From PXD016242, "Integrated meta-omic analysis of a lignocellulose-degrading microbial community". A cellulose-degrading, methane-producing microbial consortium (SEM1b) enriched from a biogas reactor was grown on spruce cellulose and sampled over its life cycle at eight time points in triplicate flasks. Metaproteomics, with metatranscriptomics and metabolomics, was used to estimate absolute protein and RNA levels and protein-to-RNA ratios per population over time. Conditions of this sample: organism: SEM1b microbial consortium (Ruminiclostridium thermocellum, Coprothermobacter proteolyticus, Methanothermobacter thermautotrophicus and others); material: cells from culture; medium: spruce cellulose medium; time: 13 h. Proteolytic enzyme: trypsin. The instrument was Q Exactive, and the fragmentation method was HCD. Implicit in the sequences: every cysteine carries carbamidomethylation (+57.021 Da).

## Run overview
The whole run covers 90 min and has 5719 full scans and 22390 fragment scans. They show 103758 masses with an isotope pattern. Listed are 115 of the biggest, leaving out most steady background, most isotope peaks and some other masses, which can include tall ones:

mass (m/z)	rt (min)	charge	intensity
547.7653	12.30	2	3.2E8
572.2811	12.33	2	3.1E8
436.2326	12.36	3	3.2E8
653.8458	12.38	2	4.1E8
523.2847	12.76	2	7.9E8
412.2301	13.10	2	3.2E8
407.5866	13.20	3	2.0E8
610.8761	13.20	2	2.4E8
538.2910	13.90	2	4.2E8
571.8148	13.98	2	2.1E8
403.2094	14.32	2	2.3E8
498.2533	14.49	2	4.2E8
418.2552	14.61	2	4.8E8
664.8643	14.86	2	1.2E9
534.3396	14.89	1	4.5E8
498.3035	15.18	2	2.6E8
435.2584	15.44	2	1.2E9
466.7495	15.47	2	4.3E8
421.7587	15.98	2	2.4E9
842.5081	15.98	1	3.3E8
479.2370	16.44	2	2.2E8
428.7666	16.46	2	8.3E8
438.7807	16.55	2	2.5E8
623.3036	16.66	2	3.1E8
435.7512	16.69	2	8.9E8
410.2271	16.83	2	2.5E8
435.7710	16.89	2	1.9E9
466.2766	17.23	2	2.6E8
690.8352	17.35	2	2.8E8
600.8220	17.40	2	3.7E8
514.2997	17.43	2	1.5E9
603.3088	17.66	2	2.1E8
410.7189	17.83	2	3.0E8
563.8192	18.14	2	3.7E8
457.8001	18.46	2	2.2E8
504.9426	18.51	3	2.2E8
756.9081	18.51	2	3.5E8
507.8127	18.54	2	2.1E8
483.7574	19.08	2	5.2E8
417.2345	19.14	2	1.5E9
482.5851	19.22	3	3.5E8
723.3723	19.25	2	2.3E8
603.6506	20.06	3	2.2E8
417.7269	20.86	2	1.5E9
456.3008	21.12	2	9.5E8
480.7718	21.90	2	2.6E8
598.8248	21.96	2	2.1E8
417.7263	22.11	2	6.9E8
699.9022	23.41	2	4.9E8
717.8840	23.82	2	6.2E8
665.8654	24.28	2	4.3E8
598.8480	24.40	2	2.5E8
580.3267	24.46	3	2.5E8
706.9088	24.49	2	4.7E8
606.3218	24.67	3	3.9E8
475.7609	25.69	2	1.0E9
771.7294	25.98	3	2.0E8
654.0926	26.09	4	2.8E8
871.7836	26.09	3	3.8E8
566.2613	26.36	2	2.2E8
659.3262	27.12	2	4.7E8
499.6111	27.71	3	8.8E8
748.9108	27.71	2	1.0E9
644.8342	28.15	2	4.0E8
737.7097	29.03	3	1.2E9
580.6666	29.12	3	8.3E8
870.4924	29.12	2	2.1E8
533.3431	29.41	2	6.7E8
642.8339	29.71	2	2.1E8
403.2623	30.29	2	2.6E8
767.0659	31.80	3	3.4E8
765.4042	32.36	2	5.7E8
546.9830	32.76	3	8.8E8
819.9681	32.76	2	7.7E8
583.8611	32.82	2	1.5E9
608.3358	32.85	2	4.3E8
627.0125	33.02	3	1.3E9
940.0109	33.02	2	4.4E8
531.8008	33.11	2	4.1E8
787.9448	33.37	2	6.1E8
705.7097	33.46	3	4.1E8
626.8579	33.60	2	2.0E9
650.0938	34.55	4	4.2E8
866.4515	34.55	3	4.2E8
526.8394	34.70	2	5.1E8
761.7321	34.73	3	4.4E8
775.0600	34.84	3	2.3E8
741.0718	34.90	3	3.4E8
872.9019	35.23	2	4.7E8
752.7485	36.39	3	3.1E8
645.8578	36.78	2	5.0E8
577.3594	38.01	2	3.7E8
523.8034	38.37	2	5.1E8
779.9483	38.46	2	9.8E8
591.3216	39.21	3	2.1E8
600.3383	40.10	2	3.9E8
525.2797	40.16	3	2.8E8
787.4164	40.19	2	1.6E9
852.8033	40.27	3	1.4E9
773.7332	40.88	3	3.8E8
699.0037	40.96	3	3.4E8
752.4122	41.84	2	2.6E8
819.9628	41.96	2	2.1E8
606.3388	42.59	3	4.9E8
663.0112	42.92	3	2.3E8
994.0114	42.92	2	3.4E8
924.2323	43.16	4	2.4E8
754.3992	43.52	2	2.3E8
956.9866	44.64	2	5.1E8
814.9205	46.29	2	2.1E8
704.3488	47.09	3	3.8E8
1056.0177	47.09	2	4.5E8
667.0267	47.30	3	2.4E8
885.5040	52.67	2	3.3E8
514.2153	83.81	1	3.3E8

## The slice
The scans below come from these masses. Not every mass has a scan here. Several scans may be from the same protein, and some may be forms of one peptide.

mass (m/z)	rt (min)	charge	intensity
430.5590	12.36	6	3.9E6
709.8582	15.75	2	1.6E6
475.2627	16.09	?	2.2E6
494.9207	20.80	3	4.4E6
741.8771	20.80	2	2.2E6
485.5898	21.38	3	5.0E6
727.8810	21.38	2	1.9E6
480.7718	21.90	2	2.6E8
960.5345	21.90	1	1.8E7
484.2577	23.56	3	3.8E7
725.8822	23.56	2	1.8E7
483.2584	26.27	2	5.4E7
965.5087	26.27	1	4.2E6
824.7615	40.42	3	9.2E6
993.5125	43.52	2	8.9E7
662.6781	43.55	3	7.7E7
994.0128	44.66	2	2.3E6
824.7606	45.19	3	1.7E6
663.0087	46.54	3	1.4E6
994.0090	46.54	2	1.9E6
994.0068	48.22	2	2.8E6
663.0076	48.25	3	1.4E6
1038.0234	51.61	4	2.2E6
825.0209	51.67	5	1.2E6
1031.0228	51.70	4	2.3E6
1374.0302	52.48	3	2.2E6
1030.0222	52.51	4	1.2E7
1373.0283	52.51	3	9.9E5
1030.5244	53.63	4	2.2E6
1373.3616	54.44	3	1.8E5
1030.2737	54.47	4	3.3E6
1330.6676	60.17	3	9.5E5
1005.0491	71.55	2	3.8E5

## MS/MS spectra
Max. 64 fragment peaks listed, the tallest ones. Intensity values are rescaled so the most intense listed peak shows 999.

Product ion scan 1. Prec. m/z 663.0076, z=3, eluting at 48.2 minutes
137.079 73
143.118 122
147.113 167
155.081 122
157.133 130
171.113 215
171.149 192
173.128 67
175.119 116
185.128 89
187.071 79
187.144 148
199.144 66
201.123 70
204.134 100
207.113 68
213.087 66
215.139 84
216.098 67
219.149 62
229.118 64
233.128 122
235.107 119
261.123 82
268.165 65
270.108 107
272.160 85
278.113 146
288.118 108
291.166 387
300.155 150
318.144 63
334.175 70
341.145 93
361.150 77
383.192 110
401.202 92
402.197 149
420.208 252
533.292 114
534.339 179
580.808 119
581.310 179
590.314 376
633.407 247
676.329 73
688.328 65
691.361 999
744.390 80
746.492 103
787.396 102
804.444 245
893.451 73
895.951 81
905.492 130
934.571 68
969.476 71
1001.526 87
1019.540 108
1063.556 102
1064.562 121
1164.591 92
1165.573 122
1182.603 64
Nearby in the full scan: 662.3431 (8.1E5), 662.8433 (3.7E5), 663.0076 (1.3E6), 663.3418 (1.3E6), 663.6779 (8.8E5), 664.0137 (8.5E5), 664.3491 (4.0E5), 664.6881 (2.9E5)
First choice: IGETASFVYNTITGIQ(+0.98)SGK (secure, 99%)
Interpreted peaks:
y3-H2O++ 137.079
a2 143.118
y1 147.113
b2 171.113
internal GE 187.071
internal TI-CO 187.144
y2 204.134
internal SF-CO 207.113
internal TI 215.139
internal NT 216.098
internal SF 235.107
internal GET-H2O 270.108
a3 272.160
internal YN 278.113
internal GET 288.118
y3 291.166
b3 300.155
internal SFV 334.175
b4-H2O 383.192
b4 401.202
y4-H2O 402.197
y4 420.208
y5 533.292
y6 590.314
b7-H2O 688.328
y7 691.361
b8-H2O 787.396
y8 804.444
y9 905.492
y10-H2O 1001.526
y10 1019.540
y11-H2O 1164.591
y11 1182.603

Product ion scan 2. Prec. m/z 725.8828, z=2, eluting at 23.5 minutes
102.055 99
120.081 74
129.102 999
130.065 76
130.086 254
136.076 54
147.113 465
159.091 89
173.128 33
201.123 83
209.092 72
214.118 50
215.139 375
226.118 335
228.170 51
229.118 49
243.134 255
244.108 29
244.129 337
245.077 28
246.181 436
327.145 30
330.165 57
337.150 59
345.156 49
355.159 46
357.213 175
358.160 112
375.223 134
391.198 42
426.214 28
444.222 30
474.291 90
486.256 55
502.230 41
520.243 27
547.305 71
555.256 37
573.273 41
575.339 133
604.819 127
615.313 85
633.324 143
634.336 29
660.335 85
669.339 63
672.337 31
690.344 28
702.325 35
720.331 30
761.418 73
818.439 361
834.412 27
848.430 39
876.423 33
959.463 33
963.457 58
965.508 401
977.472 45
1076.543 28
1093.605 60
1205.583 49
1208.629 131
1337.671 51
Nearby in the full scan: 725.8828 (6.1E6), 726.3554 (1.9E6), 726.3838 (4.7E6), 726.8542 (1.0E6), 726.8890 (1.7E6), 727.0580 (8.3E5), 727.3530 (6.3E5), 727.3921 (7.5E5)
First choice: IEDKFGWTVEVK (secure, 99%)
Interpreted peaks:
imm. E 102.055
imm. F 120.081
y1-H2O 129.102
y1-NH3 130.086
y1 147.113
imm. W 159.091
internal TV-CO 173.128
internal TV 201.123
a2 215.139
y2-H2O 228.170
internal VE 229.118
b2 243.134
internal GW 244.108
internal DK 244.129
internal ED 245.077
y2 246.181
internal GWT-H2O 327.145
a3 330.165
internal GWT 345.156
y3-H2O 357.213
b3 358.160
y3 375.223
internal DKF 391.198
internal GWTV 444.222
y4 474.291
b4 486.256
internal EDKF 520.243
y9++ 547.305
y5 575.339
y10++ 604.819
b5-H2O 615.313
b5 633.324
y11-H2O++ 660.335
y11++ 669.339
b6-H2O 672.337
b6 690.344
y6 761.418
y7 818.439
a7 848.430
b7 876.423
b8-H2O 959.463
y8 965.508
b8 977.472
b9 1076.543
y9 1093.605
b10 1205.583
y10 1208.629
y11 1337.671

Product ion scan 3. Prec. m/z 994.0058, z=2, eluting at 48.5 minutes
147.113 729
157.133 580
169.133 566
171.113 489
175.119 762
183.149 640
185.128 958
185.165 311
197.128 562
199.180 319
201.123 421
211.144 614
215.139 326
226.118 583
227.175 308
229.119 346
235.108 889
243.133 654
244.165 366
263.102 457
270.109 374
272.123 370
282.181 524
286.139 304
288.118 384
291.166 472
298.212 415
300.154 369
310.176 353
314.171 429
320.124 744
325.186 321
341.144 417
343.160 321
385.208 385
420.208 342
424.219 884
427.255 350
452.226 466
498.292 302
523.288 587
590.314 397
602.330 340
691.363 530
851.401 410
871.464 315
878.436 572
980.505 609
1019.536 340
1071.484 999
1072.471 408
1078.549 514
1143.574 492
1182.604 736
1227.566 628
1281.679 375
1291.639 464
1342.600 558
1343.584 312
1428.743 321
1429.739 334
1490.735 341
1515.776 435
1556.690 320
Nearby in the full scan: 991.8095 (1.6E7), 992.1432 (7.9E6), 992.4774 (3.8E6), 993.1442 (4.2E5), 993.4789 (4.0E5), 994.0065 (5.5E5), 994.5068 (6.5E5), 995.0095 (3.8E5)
Same neutral mass as scan 1, in a different charge state and at about the same time. The peaks in common include scan 1's b3, y1, y3, y4, y6, y7, y10 and y11.
First choice: IGETASFVYNTITGIQ(+0.98)SGK (secure, 99%)
Interpreted peaks:
y1 147.113
b2 171.113
y3 291.166
b3 300.154
y4 420.208
y6 590.314
y7 691.363
y10 1019.536
y11 1182.604
y13 1428.743
y13 M+1 1429.739
y14 1515.776

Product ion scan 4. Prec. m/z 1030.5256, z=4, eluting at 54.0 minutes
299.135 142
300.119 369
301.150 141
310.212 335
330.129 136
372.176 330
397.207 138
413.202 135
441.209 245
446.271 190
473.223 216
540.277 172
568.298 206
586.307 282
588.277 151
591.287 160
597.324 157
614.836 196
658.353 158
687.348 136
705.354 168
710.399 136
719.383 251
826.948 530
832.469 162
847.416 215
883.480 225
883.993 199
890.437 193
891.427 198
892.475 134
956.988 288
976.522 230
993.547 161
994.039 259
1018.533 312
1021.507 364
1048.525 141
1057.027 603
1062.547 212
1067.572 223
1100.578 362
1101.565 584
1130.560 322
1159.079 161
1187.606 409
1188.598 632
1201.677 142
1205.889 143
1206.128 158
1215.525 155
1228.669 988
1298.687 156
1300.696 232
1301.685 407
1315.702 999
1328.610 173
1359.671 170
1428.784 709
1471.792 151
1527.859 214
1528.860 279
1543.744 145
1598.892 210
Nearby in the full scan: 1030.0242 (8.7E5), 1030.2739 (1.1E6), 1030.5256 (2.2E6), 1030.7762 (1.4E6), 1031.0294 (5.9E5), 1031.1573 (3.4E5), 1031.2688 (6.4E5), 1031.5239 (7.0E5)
First choice: unknown

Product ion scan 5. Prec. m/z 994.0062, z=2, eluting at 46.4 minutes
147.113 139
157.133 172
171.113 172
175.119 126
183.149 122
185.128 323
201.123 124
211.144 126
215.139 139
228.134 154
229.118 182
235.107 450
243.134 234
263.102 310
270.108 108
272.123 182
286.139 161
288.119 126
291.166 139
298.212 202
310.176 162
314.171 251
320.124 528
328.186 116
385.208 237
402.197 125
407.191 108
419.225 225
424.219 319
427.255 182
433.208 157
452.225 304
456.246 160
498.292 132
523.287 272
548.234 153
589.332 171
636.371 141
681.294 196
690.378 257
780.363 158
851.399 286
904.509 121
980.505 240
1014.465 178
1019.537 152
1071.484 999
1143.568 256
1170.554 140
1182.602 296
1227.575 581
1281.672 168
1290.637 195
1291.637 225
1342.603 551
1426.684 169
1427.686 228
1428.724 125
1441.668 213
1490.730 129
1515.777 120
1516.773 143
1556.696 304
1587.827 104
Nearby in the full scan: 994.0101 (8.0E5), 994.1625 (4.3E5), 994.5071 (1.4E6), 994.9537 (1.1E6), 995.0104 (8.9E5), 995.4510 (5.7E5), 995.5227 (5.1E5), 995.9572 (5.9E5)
The same precursor as scan 3, but 2 min earlier. A modification may sit on another residue here, which would move the fragments between the two sites. The peaks in common include that scan's b2, y1, y3, y10, y11, y13 and y14.
First choice: IGETASFVYN(+0.98)TITGIQSGK (secure, 99%)
Interpreted peaks:
y1 147.113
b2 171.113
y3 291.166
y4-NH3 402.197
y4 419.225
y6 589.332
y7 690.378
y9 904.509
y10 1019.537
y11 1182.602
y12 1281.672
y13 1428.724
y14 1515.777
y14 M+1 1516.773

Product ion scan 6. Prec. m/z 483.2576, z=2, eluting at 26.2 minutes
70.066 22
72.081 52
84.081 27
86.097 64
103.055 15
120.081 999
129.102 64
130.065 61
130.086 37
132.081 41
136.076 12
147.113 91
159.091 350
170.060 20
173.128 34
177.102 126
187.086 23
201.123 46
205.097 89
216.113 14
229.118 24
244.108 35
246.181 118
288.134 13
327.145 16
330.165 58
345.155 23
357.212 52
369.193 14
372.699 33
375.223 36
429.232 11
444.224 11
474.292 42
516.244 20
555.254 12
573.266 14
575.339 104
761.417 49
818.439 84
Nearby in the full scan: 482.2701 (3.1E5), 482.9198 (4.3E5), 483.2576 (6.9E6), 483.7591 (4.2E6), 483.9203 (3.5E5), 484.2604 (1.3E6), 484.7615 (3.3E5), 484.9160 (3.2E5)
Compared with scan 2, the neutral mass is about 485.25 Da lighter. The peaks in common include that scan's y1, y2, y3, y4, y5, y6 and y7. Moved by the same mass: scan 2's b6 to 205.097 (b2 here).
First choice: FGWTVEVK (secure, 99%)
Interpreted peaks:
imm. V 72.081
imm. K-NH3 84.081
imm. F 120.081
y1-H2O 129.102
y1-NH3 130.086
y1 147.113
imm. W 159.091
internal TV-CO 173.128
a2 177.102
b2-H2O 187.086
internal TV 201.123
b2 205.097
internal GW-CO 216.113
internal VE 229.118
internal GW 244.108
y2 246.181
internal WT 288.134
internal GWT-H2O 327.145
internal TVE 330.165
internal GWT 345.155
y3-H2O 357.212
y6-NH3++ 372.699
y3 375.223
internal TVEV 429.232
internal GWTV 444.224
y4 474.292
internal WTVE 516.244
y5 575.339
y6 761.417
y7 818.439

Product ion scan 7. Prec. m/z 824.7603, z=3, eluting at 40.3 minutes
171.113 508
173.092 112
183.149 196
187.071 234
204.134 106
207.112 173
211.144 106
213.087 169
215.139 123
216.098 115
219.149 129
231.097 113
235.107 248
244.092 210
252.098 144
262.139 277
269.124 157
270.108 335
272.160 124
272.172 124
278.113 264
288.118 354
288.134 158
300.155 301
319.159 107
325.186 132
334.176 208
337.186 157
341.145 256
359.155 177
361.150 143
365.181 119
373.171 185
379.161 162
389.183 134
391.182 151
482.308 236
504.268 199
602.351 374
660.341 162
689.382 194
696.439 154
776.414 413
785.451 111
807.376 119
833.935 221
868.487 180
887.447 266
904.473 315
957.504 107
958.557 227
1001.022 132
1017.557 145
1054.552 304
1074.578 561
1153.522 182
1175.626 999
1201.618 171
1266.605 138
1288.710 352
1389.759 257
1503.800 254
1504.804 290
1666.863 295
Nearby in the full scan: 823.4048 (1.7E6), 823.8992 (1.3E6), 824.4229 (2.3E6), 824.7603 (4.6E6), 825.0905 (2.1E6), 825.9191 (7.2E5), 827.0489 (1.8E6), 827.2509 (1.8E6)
First choice: IGETASFVYNTITGIQSGKIEDK selected as M+1 (secure, 99%)
Interpreted peaks:
b2 171.113
internal TA 173.092
internal GE 187.071
internal SF-CO 207.112
internal ET-H2O 213.087
internal TI 215.139
internal NT 216.098
internal ET 231.097
internal SF 235.107
y2 262.139
internal GET-H2O 270.108
a3 272.160
internal YN 278.113
internal GET 288.118
b3 300.155
internal SFV 334.176
internal GETA 359.155
internal YNT-H2O 361.150
y3-H2O 373.171
internal YNT 379.161
y3 391.182
y4 504.268
y6 689.382
y7 776.414
y15++ 833.935
y8-NH3 887.447
y8 904.473
y9 1017.557
y10 1074.578
y11 1175.626
y12 1288.710
y13 1389.759
y14 1503.800
y14 M+1 1504.804
y15 1666.863

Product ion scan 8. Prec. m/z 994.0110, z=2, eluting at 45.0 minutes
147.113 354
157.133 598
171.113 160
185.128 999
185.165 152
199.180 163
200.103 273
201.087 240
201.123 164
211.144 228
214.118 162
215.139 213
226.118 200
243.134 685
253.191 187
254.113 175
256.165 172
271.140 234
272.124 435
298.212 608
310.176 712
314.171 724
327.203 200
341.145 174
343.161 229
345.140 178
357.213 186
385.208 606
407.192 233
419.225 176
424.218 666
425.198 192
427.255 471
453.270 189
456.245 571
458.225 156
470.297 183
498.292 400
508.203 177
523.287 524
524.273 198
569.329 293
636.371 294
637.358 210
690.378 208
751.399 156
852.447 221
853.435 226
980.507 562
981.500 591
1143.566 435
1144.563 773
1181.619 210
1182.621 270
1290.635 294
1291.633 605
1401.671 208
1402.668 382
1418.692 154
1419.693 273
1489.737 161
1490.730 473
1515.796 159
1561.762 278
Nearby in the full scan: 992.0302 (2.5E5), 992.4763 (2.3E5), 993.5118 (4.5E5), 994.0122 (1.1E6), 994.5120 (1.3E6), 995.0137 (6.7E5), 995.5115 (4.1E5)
First choice: IGETASFVYNTITGIQSGK selected as M+1 (uncertain, 50%)
Interpreted peaks:
y1 147.113
b2 171.113
y4 419.225
y7 690.378
y11 1181.619
y11 M+1 1182.621

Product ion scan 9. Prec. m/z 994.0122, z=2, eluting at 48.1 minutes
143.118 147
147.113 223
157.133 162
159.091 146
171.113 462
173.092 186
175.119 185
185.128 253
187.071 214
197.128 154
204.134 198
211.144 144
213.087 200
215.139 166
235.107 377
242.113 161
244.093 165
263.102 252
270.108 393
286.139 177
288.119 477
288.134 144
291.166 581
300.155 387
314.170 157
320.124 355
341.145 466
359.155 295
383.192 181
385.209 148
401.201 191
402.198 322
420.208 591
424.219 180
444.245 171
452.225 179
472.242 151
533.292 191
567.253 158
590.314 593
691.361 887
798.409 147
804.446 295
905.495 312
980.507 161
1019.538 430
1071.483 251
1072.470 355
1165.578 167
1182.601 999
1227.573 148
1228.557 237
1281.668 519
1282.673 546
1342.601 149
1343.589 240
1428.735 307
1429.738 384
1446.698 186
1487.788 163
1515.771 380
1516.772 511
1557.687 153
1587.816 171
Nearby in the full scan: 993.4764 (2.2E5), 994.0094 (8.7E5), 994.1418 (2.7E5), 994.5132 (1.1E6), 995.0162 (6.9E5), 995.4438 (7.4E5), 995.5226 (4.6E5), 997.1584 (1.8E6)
The same neutral mass as scan 1, at another charge and at about the same time. Recurring here: that scan's y4, y5, y6, y7, y8, y9, y10 and y11.
First choice: IGETASFVYNTITGIQ(+0.98)SGK (probable, 90%)
Interpreted peaks:
a2 143.118
y1 147.113
b2 171.113
internal TA 173.092
internal GE 187.071
internal TI-H2O 197.128
y2 204.134
internal TI 215.139
internal SF 235.107
internal GET-H2O 270.108
internal GET 288.119
y3 291.166
b3 300.155
internal GETA 359.155
b4-H2O 383.192
b4 401.201
y4-H2O 402.198
y4 420.208
y9-H2O++ 444.245
b5 472.242
y5 533.292
y6 590.314
y7 691.361
y8 804.446
y9 905.495
y10 1019.538
y11-NH3 1165.578
y11 1182.601
y12 1281.668
y12 M+1 1282.673
y13 1428.735
y13 M+1 1429.738
y14 1515.771
y14 M+1 1516.772

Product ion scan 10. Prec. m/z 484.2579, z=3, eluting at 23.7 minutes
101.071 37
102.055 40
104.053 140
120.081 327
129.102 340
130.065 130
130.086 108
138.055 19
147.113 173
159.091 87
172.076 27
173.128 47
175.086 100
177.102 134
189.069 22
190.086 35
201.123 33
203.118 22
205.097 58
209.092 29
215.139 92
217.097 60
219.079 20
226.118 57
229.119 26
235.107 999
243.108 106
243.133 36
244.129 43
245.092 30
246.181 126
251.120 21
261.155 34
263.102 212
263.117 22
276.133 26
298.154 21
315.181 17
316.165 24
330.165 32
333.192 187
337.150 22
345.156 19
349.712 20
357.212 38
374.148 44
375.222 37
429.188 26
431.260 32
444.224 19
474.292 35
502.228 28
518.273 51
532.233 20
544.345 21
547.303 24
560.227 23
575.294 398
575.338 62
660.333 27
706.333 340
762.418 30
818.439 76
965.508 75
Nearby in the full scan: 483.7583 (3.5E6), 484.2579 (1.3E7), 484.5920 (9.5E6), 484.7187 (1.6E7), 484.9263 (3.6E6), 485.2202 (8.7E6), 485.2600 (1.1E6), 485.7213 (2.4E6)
The same neutral mass as scan 2, in a different charge state and at about the same time. Shared peaks include scan 2's y1, y2, y3, y4, y5, y7, y8 and y9++.
First choice: IEDKFGWTVEVK (secure, 99%)
Interpreted peaks:
imm. E 102.055
imm. F 120.081
y1-H2O 129.102
y1-NH3 130.086
y1 147.113
imm. W 159.091
a2 215.139
b2 243.133
y2 246.181
a3 330.165
internal KFG 333.192
internal GWT 345.156
y3-H2O 357.212
y3 375.222
internal GWTV 444.224
y4 474.292
y9++ 547.303
y5 575.338
y11-H2O++ 660.333
y7 818.439
y8 965.508

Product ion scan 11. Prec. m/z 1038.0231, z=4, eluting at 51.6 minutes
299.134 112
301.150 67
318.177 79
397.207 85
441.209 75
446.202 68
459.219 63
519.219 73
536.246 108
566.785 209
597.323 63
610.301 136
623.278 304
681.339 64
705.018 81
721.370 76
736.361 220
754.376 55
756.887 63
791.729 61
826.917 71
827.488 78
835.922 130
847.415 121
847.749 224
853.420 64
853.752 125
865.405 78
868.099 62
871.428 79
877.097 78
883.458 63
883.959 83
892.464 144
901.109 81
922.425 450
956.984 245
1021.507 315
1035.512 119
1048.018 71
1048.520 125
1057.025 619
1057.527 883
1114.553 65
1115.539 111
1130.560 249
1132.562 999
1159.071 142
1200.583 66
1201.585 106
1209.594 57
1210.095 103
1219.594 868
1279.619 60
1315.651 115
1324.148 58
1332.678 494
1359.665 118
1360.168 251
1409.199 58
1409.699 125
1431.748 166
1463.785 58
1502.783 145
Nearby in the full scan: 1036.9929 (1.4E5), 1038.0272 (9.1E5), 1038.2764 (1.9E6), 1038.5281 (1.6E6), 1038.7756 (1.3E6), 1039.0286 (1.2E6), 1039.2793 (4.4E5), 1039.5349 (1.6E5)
First choice: KITIEEIYNAHEAGTLEEAFGTGTAAVISPIGELSW(+31.99)NGK (probable, 90%)
Interpreted peaks:
y3-NH3 301.150
y3 318.177
internal PIGE 397.207
y4-NH3 519.219
y4 536.246
y10++ 566.785
internal PIGELS 597.323
y11++ 610.301
y5 623.278
b18+++ 681.339
b19+++ 705.018
b12++ 721.370
y6 736.361
b13++ 756.887
b15-H2O++ 826.917
b7 827.488
b15++ 835.922
y7 865.405
b16-H2O++ 883.458
b16-NH3++ 883.959
b16++ 892.464
y8 922.425
b17++ 956.984
b18++ 1021.507
y9 1035.512
b19-H2O++ 1048.018
b19-NH3++ 1048.520
b19++ 1057.025
b19++ M+1 1057.527
y10-H2O 1114.553
y10-NH3 1115.539
b20++ 1130.560
y10 1132.562
b21++ 1159.071
b22-H2O++ 1200.583
y11-H2O 1201.585
b22++ 1209.594
b22++ M+1 1210.095
y11 1219.594
b24-H2O++ 1279.619
y12-NH3 1315.651
b25++ 1324.148
y12 1332.678
b26++ 1359.665
b26++ M+1 1360.168
b27++ 1409.199
b27++ M+1 1409.699
y13 1431.748
y14 1502.783

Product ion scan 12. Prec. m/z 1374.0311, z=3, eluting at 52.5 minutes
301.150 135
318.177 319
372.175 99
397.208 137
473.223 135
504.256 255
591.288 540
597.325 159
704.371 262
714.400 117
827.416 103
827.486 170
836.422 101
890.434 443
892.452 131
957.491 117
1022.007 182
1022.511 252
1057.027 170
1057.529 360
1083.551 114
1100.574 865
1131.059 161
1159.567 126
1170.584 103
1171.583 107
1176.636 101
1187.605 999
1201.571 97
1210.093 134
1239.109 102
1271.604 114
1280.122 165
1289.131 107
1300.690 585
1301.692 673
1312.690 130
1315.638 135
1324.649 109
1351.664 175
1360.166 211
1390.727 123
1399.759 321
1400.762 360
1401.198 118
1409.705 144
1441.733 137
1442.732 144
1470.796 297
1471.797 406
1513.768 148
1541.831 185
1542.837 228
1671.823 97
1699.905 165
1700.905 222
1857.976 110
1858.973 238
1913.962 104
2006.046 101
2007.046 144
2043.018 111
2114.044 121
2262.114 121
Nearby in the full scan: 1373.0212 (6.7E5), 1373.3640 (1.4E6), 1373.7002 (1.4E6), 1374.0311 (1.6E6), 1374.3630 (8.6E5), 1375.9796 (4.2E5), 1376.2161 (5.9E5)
First choice: KITIEEIYN(+0.98)AHEAGTLEEAFGTGTAAVISPIGELSWNGK selected as M+2 (probable, 90%)
Interpreted peaks:
y3-NH3 301.150
y3 318.177
internal IEE 372.175
internal PIGE 397.208
internal TIEE 473.223
y4 504.256
y5 591.288
internal PIGELS 597.325
y6 704.371
b6 714.400
b15-H2O++ 827.416
b7 827.486
b15++ 836.422
y8 890.434
y18-NH3++ 892.452
b17++ 957.491
b18++ 1022.007
b18++ M+1 1022.511
b19++ 1057.529
y10-NH3 1083.551
y10 1100.574
b20++ 1131.059
b21++ 1159.567
y11-NH3 1170.584
y11-NH3 M+1 1171.583
b10 1176.636
y11 1187.605
b22-NH3++ 1201.571
b22++ 1210.093
b24-H2O++ 1280.122
b24++ 1289.131
y12 1300.690
y12 M+1 1301.692
b25-H2O++ 1315.638
b25++ 1324.649
b26-NH3++ 1351.664
b26++ 1360.166
y13 1399.759
y13 M+1 1400.762
b27-NH3++ 1401.198
b27++ 1409.705
b12 1442.732
y14 1470.796
y14 M+1 1471.797
b13 1513.768
y15 1541.831
y15 M+1 1542.837
b15 1671.823
y17 1699.905
y17 M+1 1700.905
y19 1857.976
y19 M+1 1858.973
b17 1913.962
b18 2043.018
b19 2114.044

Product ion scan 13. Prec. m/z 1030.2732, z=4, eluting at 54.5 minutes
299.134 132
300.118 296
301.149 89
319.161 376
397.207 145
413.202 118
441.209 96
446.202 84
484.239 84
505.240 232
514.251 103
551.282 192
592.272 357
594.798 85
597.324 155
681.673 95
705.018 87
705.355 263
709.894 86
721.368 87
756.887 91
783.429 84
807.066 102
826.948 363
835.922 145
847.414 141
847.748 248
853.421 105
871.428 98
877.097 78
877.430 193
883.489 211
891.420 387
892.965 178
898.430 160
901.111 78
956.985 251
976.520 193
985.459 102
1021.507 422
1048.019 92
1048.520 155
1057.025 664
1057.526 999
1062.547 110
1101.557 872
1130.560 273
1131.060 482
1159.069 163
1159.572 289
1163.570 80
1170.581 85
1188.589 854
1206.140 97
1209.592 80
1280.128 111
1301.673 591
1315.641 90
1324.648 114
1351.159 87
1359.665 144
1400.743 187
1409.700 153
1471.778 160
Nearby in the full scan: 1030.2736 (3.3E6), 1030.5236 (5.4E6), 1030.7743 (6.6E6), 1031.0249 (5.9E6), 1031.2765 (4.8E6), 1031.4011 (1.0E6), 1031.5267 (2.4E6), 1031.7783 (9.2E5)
Relative to scan 11, the neutral mass is about 31.00 Da lighter. Shared peaks include that scan's b17++, b18++, b19++, b19+++, b20++, b21++, b22++ and b26++. Moved by the same mass: scan 11's y4 to 505.240, y5 to 592.272, y6 to 705.355, y8 to 891.420, y10 to 1101.557.
First choice: KITIEEIYNAHEAGTLEEAFGTGTAAVISPIGELSWN(+0.98)GK (probable, 95%)
Interpreted peaks:
y3-H2O 301.149
y3 319.161
internal PIGE 397.207
y4 505.240
y10++ 551.282
y5 592.272
y11++ 594.798
internal PIGELS 597.324
b19+++ 705.018
y6 705.355
b12++ 721.368
b13++ 756.887
b15++ 835.922
y8 891.420
b17++ 956.985
b18++ 1021.507
b19-H2O++ 1048.019
b19-NH3++ 1048.520
b19++ 1057.025
b19++ M+1 1057.526
y10 1101.557
b20++ 1130.560
b20++ M+1 1131.060
b21++ 1159.069
y23-NH3++ 1159.572
y11-H2O 1170.581
y11 1188.589
b22++ 1209.592
y12 1301.673
b25-NH3++ 1315.641
b38+++ 1324.648
b26-NH3++ 1351.159
b26++ 1359.665
y13 1400.743
y14 1471.778

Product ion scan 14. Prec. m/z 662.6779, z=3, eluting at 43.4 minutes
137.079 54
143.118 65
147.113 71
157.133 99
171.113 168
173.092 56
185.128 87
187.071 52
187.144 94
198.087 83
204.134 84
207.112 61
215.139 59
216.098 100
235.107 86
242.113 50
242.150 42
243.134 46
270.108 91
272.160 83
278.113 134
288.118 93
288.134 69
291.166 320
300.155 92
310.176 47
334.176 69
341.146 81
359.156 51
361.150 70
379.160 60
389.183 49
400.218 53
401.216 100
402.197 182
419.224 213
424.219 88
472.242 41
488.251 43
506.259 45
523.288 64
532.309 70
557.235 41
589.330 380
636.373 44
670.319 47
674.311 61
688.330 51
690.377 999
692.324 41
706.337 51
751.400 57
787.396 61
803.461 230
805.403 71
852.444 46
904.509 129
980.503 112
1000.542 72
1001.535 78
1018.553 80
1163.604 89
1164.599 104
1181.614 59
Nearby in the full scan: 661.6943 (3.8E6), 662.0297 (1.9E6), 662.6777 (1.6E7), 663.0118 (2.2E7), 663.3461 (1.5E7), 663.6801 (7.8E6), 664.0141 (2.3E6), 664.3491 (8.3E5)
Against scan 3, the neutral mass is about 0.99 Da lighter. Shared peaks include scan 3's b2, b3, y1 and y3. Shifted by that mass: scan 3's y4 to 419.224, y6 to 589.330, y7 to 690.377, y10 to 1018.553, y11 to 1181.614.
First choice: IGETASFVYNTITGIQSGK (secure, 99%)
Interpreted peaks:
y3-H2O++ 137.079
a2 143.118
y1 147.113
b2 171.113
internal TA 173.092
internal GE 187.071
internal TI-CO 187.144
internal NT-H2O 198.087
y2 204.134
internal SF-CO 207.112
internal TI 215.139
internal NT 216.098
internal SF 235.107
internal IQ 242.150
internal GET-H2O 270.108
a3 272.160
internal YN 278.113
internal GET 288.118
y3 291.166
b3 300.155
internal SFV 334.176
internal GETA 359.156
internal YNT-H2O 361.150
internal YNT 379.160
internal TGIQ 400.218
y4-H2O 401.216
y4-NH3 402.197
y4 419.224
b5 472.242
y5 532.309
y6 589.330
b7-H2O 688.330
y7 690.377
b7 706.337
b8-H2O 787.396
y8 803.461
b8 805.403
y9 904.509
y10-H2O 1000.542
y10 1018.553
y11-H2O 1163.604
y11-H2O M+1 1164.599
y11 1181.614

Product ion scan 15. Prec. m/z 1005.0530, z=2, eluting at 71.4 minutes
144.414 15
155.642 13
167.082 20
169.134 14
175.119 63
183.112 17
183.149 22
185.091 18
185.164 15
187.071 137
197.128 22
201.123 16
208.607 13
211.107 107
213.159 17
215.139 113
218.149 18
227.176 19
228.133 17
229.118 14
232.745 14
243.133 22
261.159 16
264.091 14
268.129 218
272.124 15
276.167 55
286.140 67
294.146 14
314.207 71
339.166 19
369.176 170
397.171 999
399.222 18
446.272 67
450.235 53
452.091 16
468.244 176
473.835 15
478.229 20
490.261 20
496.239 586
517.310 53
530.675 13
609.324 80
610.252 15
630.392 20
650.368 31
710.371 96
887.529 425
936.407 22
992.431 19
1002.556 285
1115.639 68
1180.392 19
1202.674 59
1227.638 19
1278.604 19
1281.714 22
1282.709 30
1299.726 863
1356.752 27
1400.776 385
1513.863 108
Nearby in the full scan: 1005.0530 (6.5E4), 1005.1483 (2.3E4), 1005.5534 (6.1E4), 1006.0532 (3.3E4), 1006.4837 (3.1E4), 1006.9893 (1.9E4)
First choice: IN(-17.03)GEVITPSLDGSILAGITR (favoured, 70%)
Interpreted peaks:
internal PS-H2O 167.082
y1 175.119
a2 183.112
internal PS 185.091
internal VI-CO 185.164
internal GE 187.071
internal IT-H2O 197.128
internal SL 201.123
b2 211.107
internal VI 213.159
internal IT 215.139
internal IL 227.176
internal EV 229.118
b3 268.129
y2 276.167
internal GEV 286.140
internal VIT 314.207
a4 369.176
b4 397.171
internal GEVI 399.222
y4 446.272
a5 468.244
b5-H2O 478.229
b5 496.239
y5 517.310
b6 609.324
y6 630.392
y13++ 650.368
b7 710.371
y9 887.529
y10 1002.556
y11 1115.639
y12 1202.674
y13-H2O 1281.714
y13-NH3 1282.709
y13 1299.726
y14 1400.776
y15 1513.863

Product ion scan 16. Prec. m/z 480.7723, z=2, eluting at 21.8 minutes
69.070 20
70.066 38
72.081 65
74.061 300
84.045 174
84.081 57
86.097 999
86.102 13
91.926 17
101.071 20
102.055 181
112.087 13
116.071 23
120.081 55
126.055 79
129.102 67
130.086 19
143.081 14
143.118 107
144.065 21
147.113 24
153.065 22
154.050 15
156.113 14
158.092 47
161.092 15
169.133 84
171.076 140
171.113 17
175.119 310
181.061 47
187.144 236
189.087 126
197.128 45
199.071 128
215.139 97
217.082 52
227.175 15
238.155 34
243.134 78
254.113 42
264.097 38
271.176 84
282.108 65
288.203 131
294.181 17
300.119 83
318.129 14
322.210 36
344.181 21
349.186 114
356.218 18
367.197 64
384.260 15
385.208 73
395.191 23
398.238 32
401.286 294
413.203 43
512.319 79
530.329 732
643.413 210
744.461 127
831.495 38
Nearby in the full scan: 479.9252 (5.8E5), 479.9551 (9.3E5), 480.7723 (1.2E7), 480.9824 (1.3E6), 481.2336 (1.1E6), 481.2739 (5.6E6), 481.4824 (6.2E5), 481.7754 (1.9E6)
First choice: ESTIELLR (secure, 99%)
Interpreted peaks:
imm. T 74.061
imm. E-H2O 84.045
imm. L/I 86.097
a1 102.055
imm. R-NH3 112.087
y1-NH3 158.092
y1 175.119
internal TI-CO 187.144
a2 189.087
internal TI-H2O 197.128
b2-H2O 199.071
internal TI 215.139
b2 217.082
internal LL 227.175
internal IE 243.134
y2-NH3 271.176
y2 288.203
b3-H2O 300.119
b3 318.129
y5++ 322.210
internal TIE 344.181
internal IEL 356.218
y3-NH3 384.260
y3 401.286
b4-H2O 413.203
y4-H2O 512.319
y4 530.329
y5 643.413
y6 744.461
y7 831.495

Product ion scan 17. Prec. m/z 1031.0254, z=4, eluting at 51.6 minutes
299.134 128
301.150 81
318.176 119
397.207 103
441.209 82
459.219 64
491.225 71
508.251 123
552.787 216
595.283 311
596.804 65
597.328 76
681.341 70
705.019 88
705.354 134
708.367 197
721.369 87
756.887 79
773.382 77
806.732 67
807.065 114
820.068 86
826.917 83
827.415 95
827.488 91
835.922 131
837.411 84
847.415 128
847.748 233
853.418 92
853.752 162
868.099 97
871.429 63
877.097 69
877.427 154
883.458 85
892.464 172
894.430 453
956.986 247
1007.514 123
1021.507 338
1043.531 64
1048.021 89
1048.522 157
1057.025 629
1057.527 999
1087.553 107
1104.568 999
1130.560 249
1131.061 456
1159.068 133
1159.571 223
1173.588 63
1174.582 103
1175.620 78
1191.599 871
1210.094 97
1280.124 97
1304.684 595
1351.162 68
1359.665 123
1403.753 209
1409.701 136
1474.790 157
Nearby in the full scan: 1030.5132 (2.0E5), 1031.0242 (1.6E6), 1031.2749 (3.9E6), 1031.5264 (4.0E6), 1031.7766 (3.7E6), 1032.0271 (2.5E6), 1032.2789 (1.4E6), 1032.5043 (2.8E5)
Compared with scan 13, the neutral mass is about 3.01 Da heavier. Shared peaks include that scan's b15++, b17++, b18++, b19++, b19+++, b20++, b21++ and b26++. Shifted by that mass: scan 13's y4 to 508.251, y5 to 595.283, y6 to 708.367, y8 to 894.430, y10 to 1104.568.
First choice: KITIEEIYNAHEAGTLEEAFGTGTAAVISPIGELSW(+3.99)NGK (probable, 90%)
Interpreted peaks:
y3-NH3 301.150
y3 318.176
internal PIGE 397.207
y4-NH3 491.225
y4 508.251
y10++ 552.787
y5 595.283
internal PIGELS 597.328
b18+++ 681.341
b19+++ 705.019
b19+++ M+1 705.354
y6 708.367
b12++ 721.369
b13++ 756.887
b22+++ 806.732
b22+++ M+1 807.065
b15-H2O++ 826.917
b15-NH3++ 827.415
b7 827.488
b15++ 835.922
y7 837.411
b16-H2O++ 883.458
b16++ 892.464
y8 894.430
b17++ 956.986
y9 1007.514
b18++ 1021.507
b19-H2O++ 1048.021
b19-NH3++ 1048.522
b19++ 1057.025
b19++ M+1 1057.527
y10 1104.568
b20++ 1130.560
b20++ M+1 1131.061
b21++ 1159.068
b21++ M+1 1159.571
y11-H2O 1173.588
y11-NH3 1174.582
b10 1175.620
y11 1191.599
b24-NH3++ 1280.124
y12 1304.684
b26-NH3++ 1351.162
b26++ 1359.665
y13 1403.753
y14 1474.790

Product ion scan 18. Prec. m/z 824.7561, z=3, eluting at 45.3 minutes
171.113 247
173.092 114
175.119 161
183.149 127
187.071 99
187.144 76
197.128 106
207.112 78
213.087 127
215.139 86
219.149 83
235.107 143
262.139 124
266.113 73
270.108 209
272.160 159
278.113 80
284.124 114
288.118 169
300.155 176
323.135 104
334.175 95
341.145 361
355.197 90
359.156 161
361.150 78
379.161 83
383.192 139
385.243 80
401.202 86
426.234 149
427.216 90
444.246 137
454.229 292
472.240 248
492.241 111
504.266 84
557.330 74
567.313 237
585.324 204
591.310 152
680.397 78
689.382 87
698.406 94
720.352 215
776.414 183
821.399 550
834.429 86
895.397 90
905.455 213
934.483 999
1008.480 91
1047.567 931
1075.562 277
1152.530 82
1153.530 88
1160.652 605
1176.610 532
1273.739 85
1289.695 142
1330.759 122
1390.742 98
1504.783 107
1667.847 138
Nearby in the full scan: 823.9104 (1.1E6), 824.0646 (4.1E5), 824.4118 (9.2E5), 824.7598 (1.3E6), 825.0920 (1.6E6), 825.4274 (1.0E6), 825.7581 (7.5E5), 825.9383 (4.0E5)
Relative to scan 9, this peptide measures about 485.24 Da heavier. The peaks in common include that scan's b2, b3, b4 and b5. Shifted by that mass: that scan's y2 to 689.382 (y6 here), y3 to 776.414 (y7 here), y4 to 905.455 (y8 here), y6 to 1075.562 (y10 here), y7 to 1176.610 (y11 here).
First choice: IGETASFVYNTITGIQ(+0.98)SGKIEDK (secure, 99%)
Interpreted peaks:
b2 171.113
y2 262.139
internal GET-H2O 270.108
a3 272.160
internal GET 288.118
b3 300.155
internal SFV 334.175
internal GETA 359.156
internal YNT-H2O 361.150
internal YNT 379.161
b4-H2O 383.192
internal ITGI 385.243
b4 401.202
a5 444.246
b5-H2O 454.229
b5 472.240
internal YNTI 492.241
y4 504.266
y6 689.382
y7 776.414
y15++ 834.429
y8 905.455
y10 1075.562
y11 1176.610
y12 1289.695
y13 1390.742
y14 1504.783
y15 1667.847

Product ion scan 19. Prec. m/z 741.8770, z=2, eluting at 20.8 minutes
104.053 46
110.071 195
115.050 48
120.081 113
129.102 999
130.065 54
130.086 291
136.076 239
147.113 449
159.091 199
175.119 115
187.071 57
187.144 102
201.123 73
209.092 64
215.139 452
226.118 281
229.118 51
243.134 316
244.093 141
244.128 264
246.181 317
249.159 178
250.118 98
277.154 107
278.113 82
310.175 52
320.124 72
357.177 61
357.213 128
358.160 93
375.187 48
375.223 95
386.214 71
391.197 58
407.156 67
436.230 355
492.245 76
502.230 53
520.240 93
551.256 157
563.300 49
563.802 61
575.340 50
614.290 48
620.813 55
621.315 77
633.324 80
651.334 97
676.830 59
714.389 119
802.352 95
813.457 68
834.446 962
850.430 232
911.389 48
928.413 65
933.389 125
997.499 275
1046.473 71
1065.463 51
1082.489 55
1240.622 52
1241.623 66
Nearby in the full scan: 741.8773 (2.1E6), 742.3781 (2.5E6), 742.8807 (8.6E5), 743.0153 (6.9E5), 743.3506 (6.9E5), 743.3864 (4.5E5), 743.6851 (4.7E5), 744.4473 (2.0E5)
Relative to scan 10, the neutral mass is about 31.99 Da heavier. Recurring here: scan 10's b2, y1, y2, y3 and y5. Shifted by that mass, divided by the ion's charge: scan 10's y7 to 850.430, y8 to 997.499, y9++ to 563.300.
First choice: IEDKFGW(+31.99)TVEVK (probable, 85%)
Interpreted peaks:
imm. F 120.081
y1-H2O 129.102
y1-NH3 130.086
y1 147.113
imm. W 159.091
a2 215.139
b2 243.134
y2 246.181
y3-H2O 357.213
b3 358.160
y3 375.223
internal DKF 391.197
internal EDKF 520.240
y9++ 563.300
y9++ M+1 563.802
y5 575.340
y10++ 620.813
y10++ M+1 621.315
b5 633.324
y7 850.430
y8 997.499
y10 1240.622
y10 M+1 1241.623

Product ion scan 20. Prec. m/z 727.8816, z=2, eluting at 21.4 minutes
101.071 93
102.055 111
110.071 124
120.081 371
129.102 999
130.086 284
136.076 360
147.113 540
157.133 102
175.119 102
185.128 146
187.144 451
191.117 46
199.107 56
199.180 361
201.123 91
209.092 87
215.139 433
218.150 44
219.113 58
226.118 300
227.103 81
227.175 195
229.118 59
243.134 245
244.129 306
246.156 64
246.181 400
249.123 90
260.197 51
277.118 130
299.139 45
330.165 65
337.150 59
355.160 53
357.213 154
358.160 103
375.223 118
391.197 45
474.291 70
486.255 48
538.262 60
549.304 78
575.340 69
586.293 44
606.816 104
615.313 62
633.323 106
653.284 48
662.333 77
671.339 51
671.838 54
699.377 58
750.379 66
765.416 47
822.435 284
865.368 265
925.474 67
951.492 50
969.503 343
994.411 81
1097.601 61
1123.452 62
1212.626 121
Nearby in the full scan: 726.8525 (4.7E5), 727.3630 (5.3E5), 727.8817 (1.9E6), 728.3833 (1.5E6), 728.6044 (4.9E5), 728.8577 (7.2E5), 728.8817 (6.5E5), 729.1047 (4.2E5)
Relative to scan 10, the neutral mass is about 4.00 Da heavier. Shared peaks include that scan's b2, y1, y2, y3, y4 and y5. Shifted by that mass, divided by the ion's charge: that scan's y7 to 822.435, y8 to 969.503, y9++ to 549.304.
First choice: IEDKFGW(+3.99)TVEVK (probable, 90%)
Interpreted peaks:
imm. E 102.055
imm. F 120.081
y1-H2O 129.102
y1-NH3 130.086
y1 147.113
internal TV 201.123
a2 215.139
internal VE 229.118
b2 243.134
internal DK 244.129
y2 246.181
a3 330.165
y3-H2O 357.213
b3 358.160
y3 375.223
internal DKF 391.197
y4 474.291
b4 486.255
y9++ 549.304
y5 575.340
y10++ 606.816
b5-H2O 615.313
b5 633.323
y11-H2O++ 662.333
y11++ 671.339
y11++ M+1 671.838
y6 765.416
y7 822.435
y8-H2O 951.492
y8 969.503
y9 1097.601
y10 1212.626

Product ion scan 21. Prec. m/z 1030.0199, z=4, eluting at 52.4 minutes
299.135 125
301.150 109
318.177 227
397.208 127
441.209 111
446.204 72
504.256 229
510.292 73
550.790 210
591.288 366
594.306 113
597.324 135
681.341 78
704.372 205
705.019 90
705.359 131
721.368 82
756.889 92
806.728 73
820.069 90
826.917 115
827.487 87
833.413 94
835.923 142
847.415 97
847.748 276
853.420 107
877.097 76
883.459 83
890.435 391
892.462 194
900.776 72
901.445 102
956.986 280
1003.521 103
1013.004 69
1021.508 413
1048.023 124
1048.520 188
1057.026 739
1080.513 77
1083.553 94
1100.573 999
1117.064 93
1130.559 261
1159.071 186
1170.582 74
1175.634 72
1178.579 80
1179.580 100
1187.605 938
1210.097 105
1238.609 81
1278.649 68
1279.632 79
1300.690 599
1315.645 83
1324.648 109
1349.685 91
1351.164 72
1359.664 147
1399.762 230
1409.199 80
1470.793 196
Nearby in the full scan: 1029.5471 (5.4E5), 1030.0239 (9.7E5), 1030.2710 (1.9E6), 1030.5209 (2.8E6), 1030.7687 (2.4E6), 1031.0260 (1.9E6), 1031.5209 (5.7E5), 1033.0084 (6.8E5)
Compared with scan 13, the neutral mass is about 1.01 Da lighter. The peaks in common include scan 13's b15++, b17++, b18++, b19++, b19+++, b20++, b21++ and b26++. Moved by the same mass, divided by the ion's charge: that scan's y11++ to 594.306, y14 to 1470.793.
First choice: KITIEEIYNAHEAGTLEEAFGTGTAAVISPIGELSWNGK (probable, 90%)
Interpreted peaks:
y3-NH3 301.150
y3 318.177
internal PIGE 397.208
y4 504.256
internal PIGEL 510.292
y10++ 550.790
y5 591.288
y11++ 594.306
internal PIGELS 597.324
b18+++ 681.341
y6 704.372
b19+++ 705.019
b19+++ M+1 705.359
b12++ 721.368
b13++ 756.889
b22+++ 806.728
b15-H2O++ 826.917
b7 827.487
y7 833.413
b15++ 835.923
b16-H2O++ 883.459
y8 890.435
b16++ 892.462
b17++ 956.986
y9 1003.521
b18++ 1021.508
b19-H2O++ 1048.023
b19-NH3++ 1048.520
b19++ 1057.026
y10-NH3 1083.553
y10 1100.573
b20++ 1130.559
b21++ 1159.071
y11-NH3 1170.582
b10 1175.634
y11 1187.605
b24-H2O++ 1279.632
y12 1300.690
b25-NH3++ 1315.645
b26-NH3++ 1351.164
b26++ 1359.664
y13 1399.762
b27++ 1409.199
y14 1470.793

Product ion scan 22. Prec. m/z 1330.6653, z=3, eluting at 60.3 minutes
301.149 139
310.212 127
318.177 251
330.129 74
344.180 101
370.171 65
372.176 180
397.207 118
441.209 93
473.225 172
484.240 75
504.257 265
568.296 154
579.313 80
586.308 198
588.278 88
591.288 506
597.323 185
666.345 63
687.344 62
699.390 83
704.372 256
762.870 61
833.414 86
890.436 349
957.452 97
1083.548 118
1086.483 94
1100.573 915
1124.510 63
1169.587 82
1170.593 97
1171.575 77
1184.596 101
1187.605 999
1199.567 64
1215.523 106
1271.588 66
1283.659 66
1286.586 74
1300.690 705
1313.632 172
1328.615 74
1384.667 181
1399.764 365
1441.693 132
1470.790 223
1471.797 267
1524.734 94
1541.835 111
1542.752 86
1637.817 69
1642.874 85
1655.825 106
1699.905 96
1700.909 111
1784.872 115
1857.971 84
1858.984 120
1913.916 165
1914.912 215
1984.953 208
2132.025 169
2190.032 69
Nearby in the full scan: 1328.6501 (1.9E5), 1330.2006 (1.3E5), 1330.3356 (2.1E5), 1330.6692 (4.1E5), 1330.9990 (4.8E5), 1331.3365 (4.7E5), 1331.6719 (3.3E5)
First choice: ITIEEIYNAHEAGTLEEAFGTGTAAVISPIGELSWNGK selected as M+1 (secure, 99%)
Interpreted peaks:
y3-NH3 301.149
b3-H2O 310.212
y3 318.177
internal EEA 330.129
y6-NH3++ 344.180
internal IEE 372.176
internal PIGE 397.207
internal TIEE 473.225
y4 504.257
b5-H2O 568.296
b5 586.308
y5 591.288
internal PIGELS 597.323
y6-NH3 687.344
b6 699.390
y6 704.372
b14-H2O++ 762.870
y7 833.414
y8 890.436
b17++ 957.452
y10-NH3 1083.548
y10 1100.573
y11-H2O 1169.587
y11-H2O M+1 1170.593
b10 1184.596
y11 1187.605
y12-NH3 1283.659
y12 1300.690
b11 1313.632
b12 1384.667
y13 1399.764
b13 1441.693
y14 1470.790
y14 M+1 1471.797
b14-H2O 1524.734
y15 1541.835
b14 1542.752
b15-H2O 1637.817
y16 1642.874
b15 1655.825
y17 1699.905
y17 M+1 1700.909
b16 1784.872
y19 1857.971
y19 M+1 1858.984
b17 1913.916
b17 M+1 1914.912
b18 1984.953
b19 2132.025

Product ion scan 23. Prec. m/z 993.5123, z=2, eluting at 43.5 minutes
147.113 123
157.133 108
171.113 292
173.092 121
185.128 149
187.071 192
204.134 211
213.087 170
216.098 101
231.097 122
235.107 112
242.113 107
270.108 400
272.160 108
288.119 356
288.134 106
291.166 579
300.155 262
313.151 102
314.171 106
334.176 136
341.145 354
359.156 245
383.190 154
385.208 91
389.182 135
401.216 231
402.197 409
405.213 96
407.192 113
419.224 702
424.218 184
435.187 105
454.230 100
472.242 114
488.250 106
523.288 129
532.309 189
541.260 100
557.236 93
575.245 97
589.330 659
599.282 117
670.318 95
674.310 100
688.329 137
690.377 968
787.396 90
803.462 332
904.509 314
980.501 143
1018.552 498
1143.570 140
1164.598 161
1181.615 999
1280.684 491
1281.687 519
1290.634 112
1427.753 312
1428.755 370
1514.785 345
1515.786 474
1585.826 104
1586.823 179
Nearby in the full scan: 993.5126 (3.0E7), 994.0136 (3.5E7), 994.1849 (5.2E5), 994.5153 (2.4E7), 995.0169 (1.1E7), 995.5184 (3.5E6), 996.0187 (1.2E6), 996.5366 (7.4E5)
Same neutral mass as scan 14, at another charge and at about the same time. Recurring here: that scan's y4, y5, y6, y7, y8, y9, y10 and y11.
First choice: IGETASFVYNTITGIQSGK (secure, 99%)
Interpreted peaks:
y1 147.113
b2 171.113
internal TA 173.092
internal GE 187.071
y2 204.134
internal ET-H2O 213.087
internal NT 216.098
internal ET 231.097
internal SF 235.107
internal GET-H2O 270.108
a3 272.160
internal GET 288.119
y3 291.166
b3 300.155
internal SFV 334.176
internal GETA 359.156
b4-H2O 383.190
y4-H2O 401.216
y4-NH3 402.197
internal ASFV 405.213
internal TASF 407.192
y4 419.224
b5-H2O 454.230
b5 472.242
y5 532.309
b6-H2O 541.260
y6 589.330
b7-H2O 688.329
y7 690.377
b8-H2O 787.396
y8 803.462
y9 904.509
y10 1018.552
y11-NH3 1164.598
y11 1181.615
y12 1280.684
y12 M+1 1281.687
y13 1427.753
y13 M+1 1428.755
y14 1514.785
y14 M+1 1515.786
y15 1585.826
y15 M+1 1586.823

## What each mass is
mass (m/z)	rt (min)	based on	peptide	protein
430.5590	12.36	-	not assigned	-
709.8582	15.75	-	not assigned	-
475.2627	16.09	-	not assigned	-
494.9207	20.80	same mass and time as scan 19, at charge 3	IEDKFGW(+31.99)TVEVK	Branched-chain-amino-acid aminotransferase (A3DDR1)
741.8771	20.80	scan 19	IEDKFGW(+31.99)TVEVK	Branched-chain-amino-acid aminotransferase (A3DDR1)
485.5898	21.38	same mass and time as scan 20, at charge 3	IEDKFGW(+3.99)TVEVK	Branched-chain-amino-acid aminotransferase (A3DDR1)
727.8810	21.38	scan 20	IEDKFGW(+3.99)TVEVK	Branched-chain-amino-acid aminotransferase (A3DDR1)
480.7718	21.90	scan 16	ESTIELLR	Branched-chain-amino-acid aminotransferase (A3DDR1)
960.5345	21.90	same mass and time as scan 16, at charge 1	ESTIELLR	Branched-chain-amino-acid aminotransferase (A3DDR1)
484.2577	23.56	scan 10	IEDKFGWTVEVK	Branched-chain-amino-acid aminotransferase (A3DDR1)
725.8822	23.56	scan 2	IEDKFGWTVEVK	Branched-chain-amino-acid aminotransferase (A3DDR1)
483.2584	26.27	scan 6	FGWTVEVK	Branched-chain-amino-acid aminotransferase (A3DDR1)
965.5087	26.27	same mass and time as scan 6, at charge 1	FGWTVEVK	Branched-chain-amino-acid aminotransferase (A3DDR1)
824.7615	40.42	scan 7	IGETASFVYNTITGIQSGKIEDK selected as M+1	Branched-chain-amino-acid aminotransferase (A3DDR1)
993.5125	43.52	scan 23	IGETASFVYNTITGIQSGK	Branched-chain-amino-acid aminotransferase (A3DDR1)
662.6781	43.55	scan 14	IGETASFVYNTITGIQSGK	Branched-chain-amino-acid aminotransferase (A3DDR1)
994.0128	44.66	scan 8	IGETASFVYNTITGIQSGK selected as M+1 (uncertain)	Branched-chain-amino-acid aminotransferase (A3DDR1), if the peptide is right
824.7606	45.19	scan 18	IGETASFVYNTITGIQ(+0.98)SGKIEDK	Branched-chain-amino-acid aminotransferase (A3DDR1)
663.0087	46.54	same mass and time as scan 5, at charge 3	IGETASFVYN(+0.98)TITGIQSGK	Branched-chain-amino-acid aminotransferase (A3DDR1)
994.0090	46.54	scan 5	IGETASFVYN(+0.98)TITGIQSGK	Branched-chain-amino-acid aminotransferase (A3DDR1)
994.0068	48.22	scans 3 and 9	IGETASFVYNTITGIQ(+0.98)SGK	Branched-chain-amino-acid aminotransferase (A3DDR1)
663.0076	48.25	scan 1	IGETASFVYNTITGIQ(+0.98)SGK	Branched-chain-amino-acid aminotransferase (A3DDR1)
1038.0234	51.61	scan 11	KITIEEIYNAHEAGTLEEAFGTGTAAVISPIGELSW(+31.99)NGK	Branched-chain-amino-acid aminotransferase (A3DDR1)
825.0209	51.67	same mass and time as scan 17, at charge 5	KITIEEIYNAHEAGTLEEAFGTGTAAVISPIGELSW(+3.99)NGK	Branched-chain-amino-acid aminotransferase (A3DDR1)
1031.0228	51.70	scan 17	KITIEEIYNAHEAGTLEEAFGTGTAAVISPIGELSW(+3.99)NGK	Branched-chain-amino-acid aminotransferase (A3DDR1)
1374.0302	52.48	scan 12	KITIEEIYN(+0.98)AHEAGTLEEAFGTGTAAVISPIGELSWNGK selected as M+2	Branched-chain-amino-acid aminotransferase (A3DDR1)
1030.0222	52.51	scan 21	KITIEEIYNAHEAGTLEEAFGTGTAAVISPIGELSWNGK	Branched-chain-amino-acid aminotransferase (A3DDR1)
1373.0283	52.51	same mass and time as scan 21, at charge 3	KITIEEIYNAHEAGTLEEAFGTGTAAVISPIGELSWNGK	Branched-chain-amino-acid aminotransferase (A3DDR1)
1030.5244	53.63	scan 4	not assigned	-
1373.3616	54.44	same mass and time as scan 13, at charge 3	KITIEEIYNAHEAGTLEEAFGTGTAAVISPIGELSWN(+0.98)GK	Branched-chain-amino-acid aminotransferase (A3DDR1)
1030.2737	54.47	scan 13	KITIEEIYNAHEAGTLEEAFGTGTAAVISPIGELSWN(+0.98)GK	Branched-chain-amino-acid aminotransferase (A3DDR1)
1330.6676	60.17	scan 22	ITIEEIYNAHEAGTLEEAFGTGTAAVISPIGELSWNGK selected as M+1	Branched-chain-amino-acid aminotransferase (A3DDR1)
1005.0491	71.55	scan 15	IN(-17.03)GEVITPSLDGSILAGITR (uncertain)	Branched-chain-amino-acid aminotransferase (A3DDR1), if the peptide is right

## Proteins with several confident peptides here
- Scans 1, 2, 3, 5, 6, 7, 9, 10, 11, 12, 13, 14, 16, 17, 18, 19, 20, 21, 22 and 23: 7 peptides of Branched-chain-amino-acid aminotransferase (Cthe_0856, A3DDR1, Acetivibrio thermocellus). These scans cover residues 262-269, 279-317 and 326-356 of its 356 residues. Scans 8 and 15 may belong here too.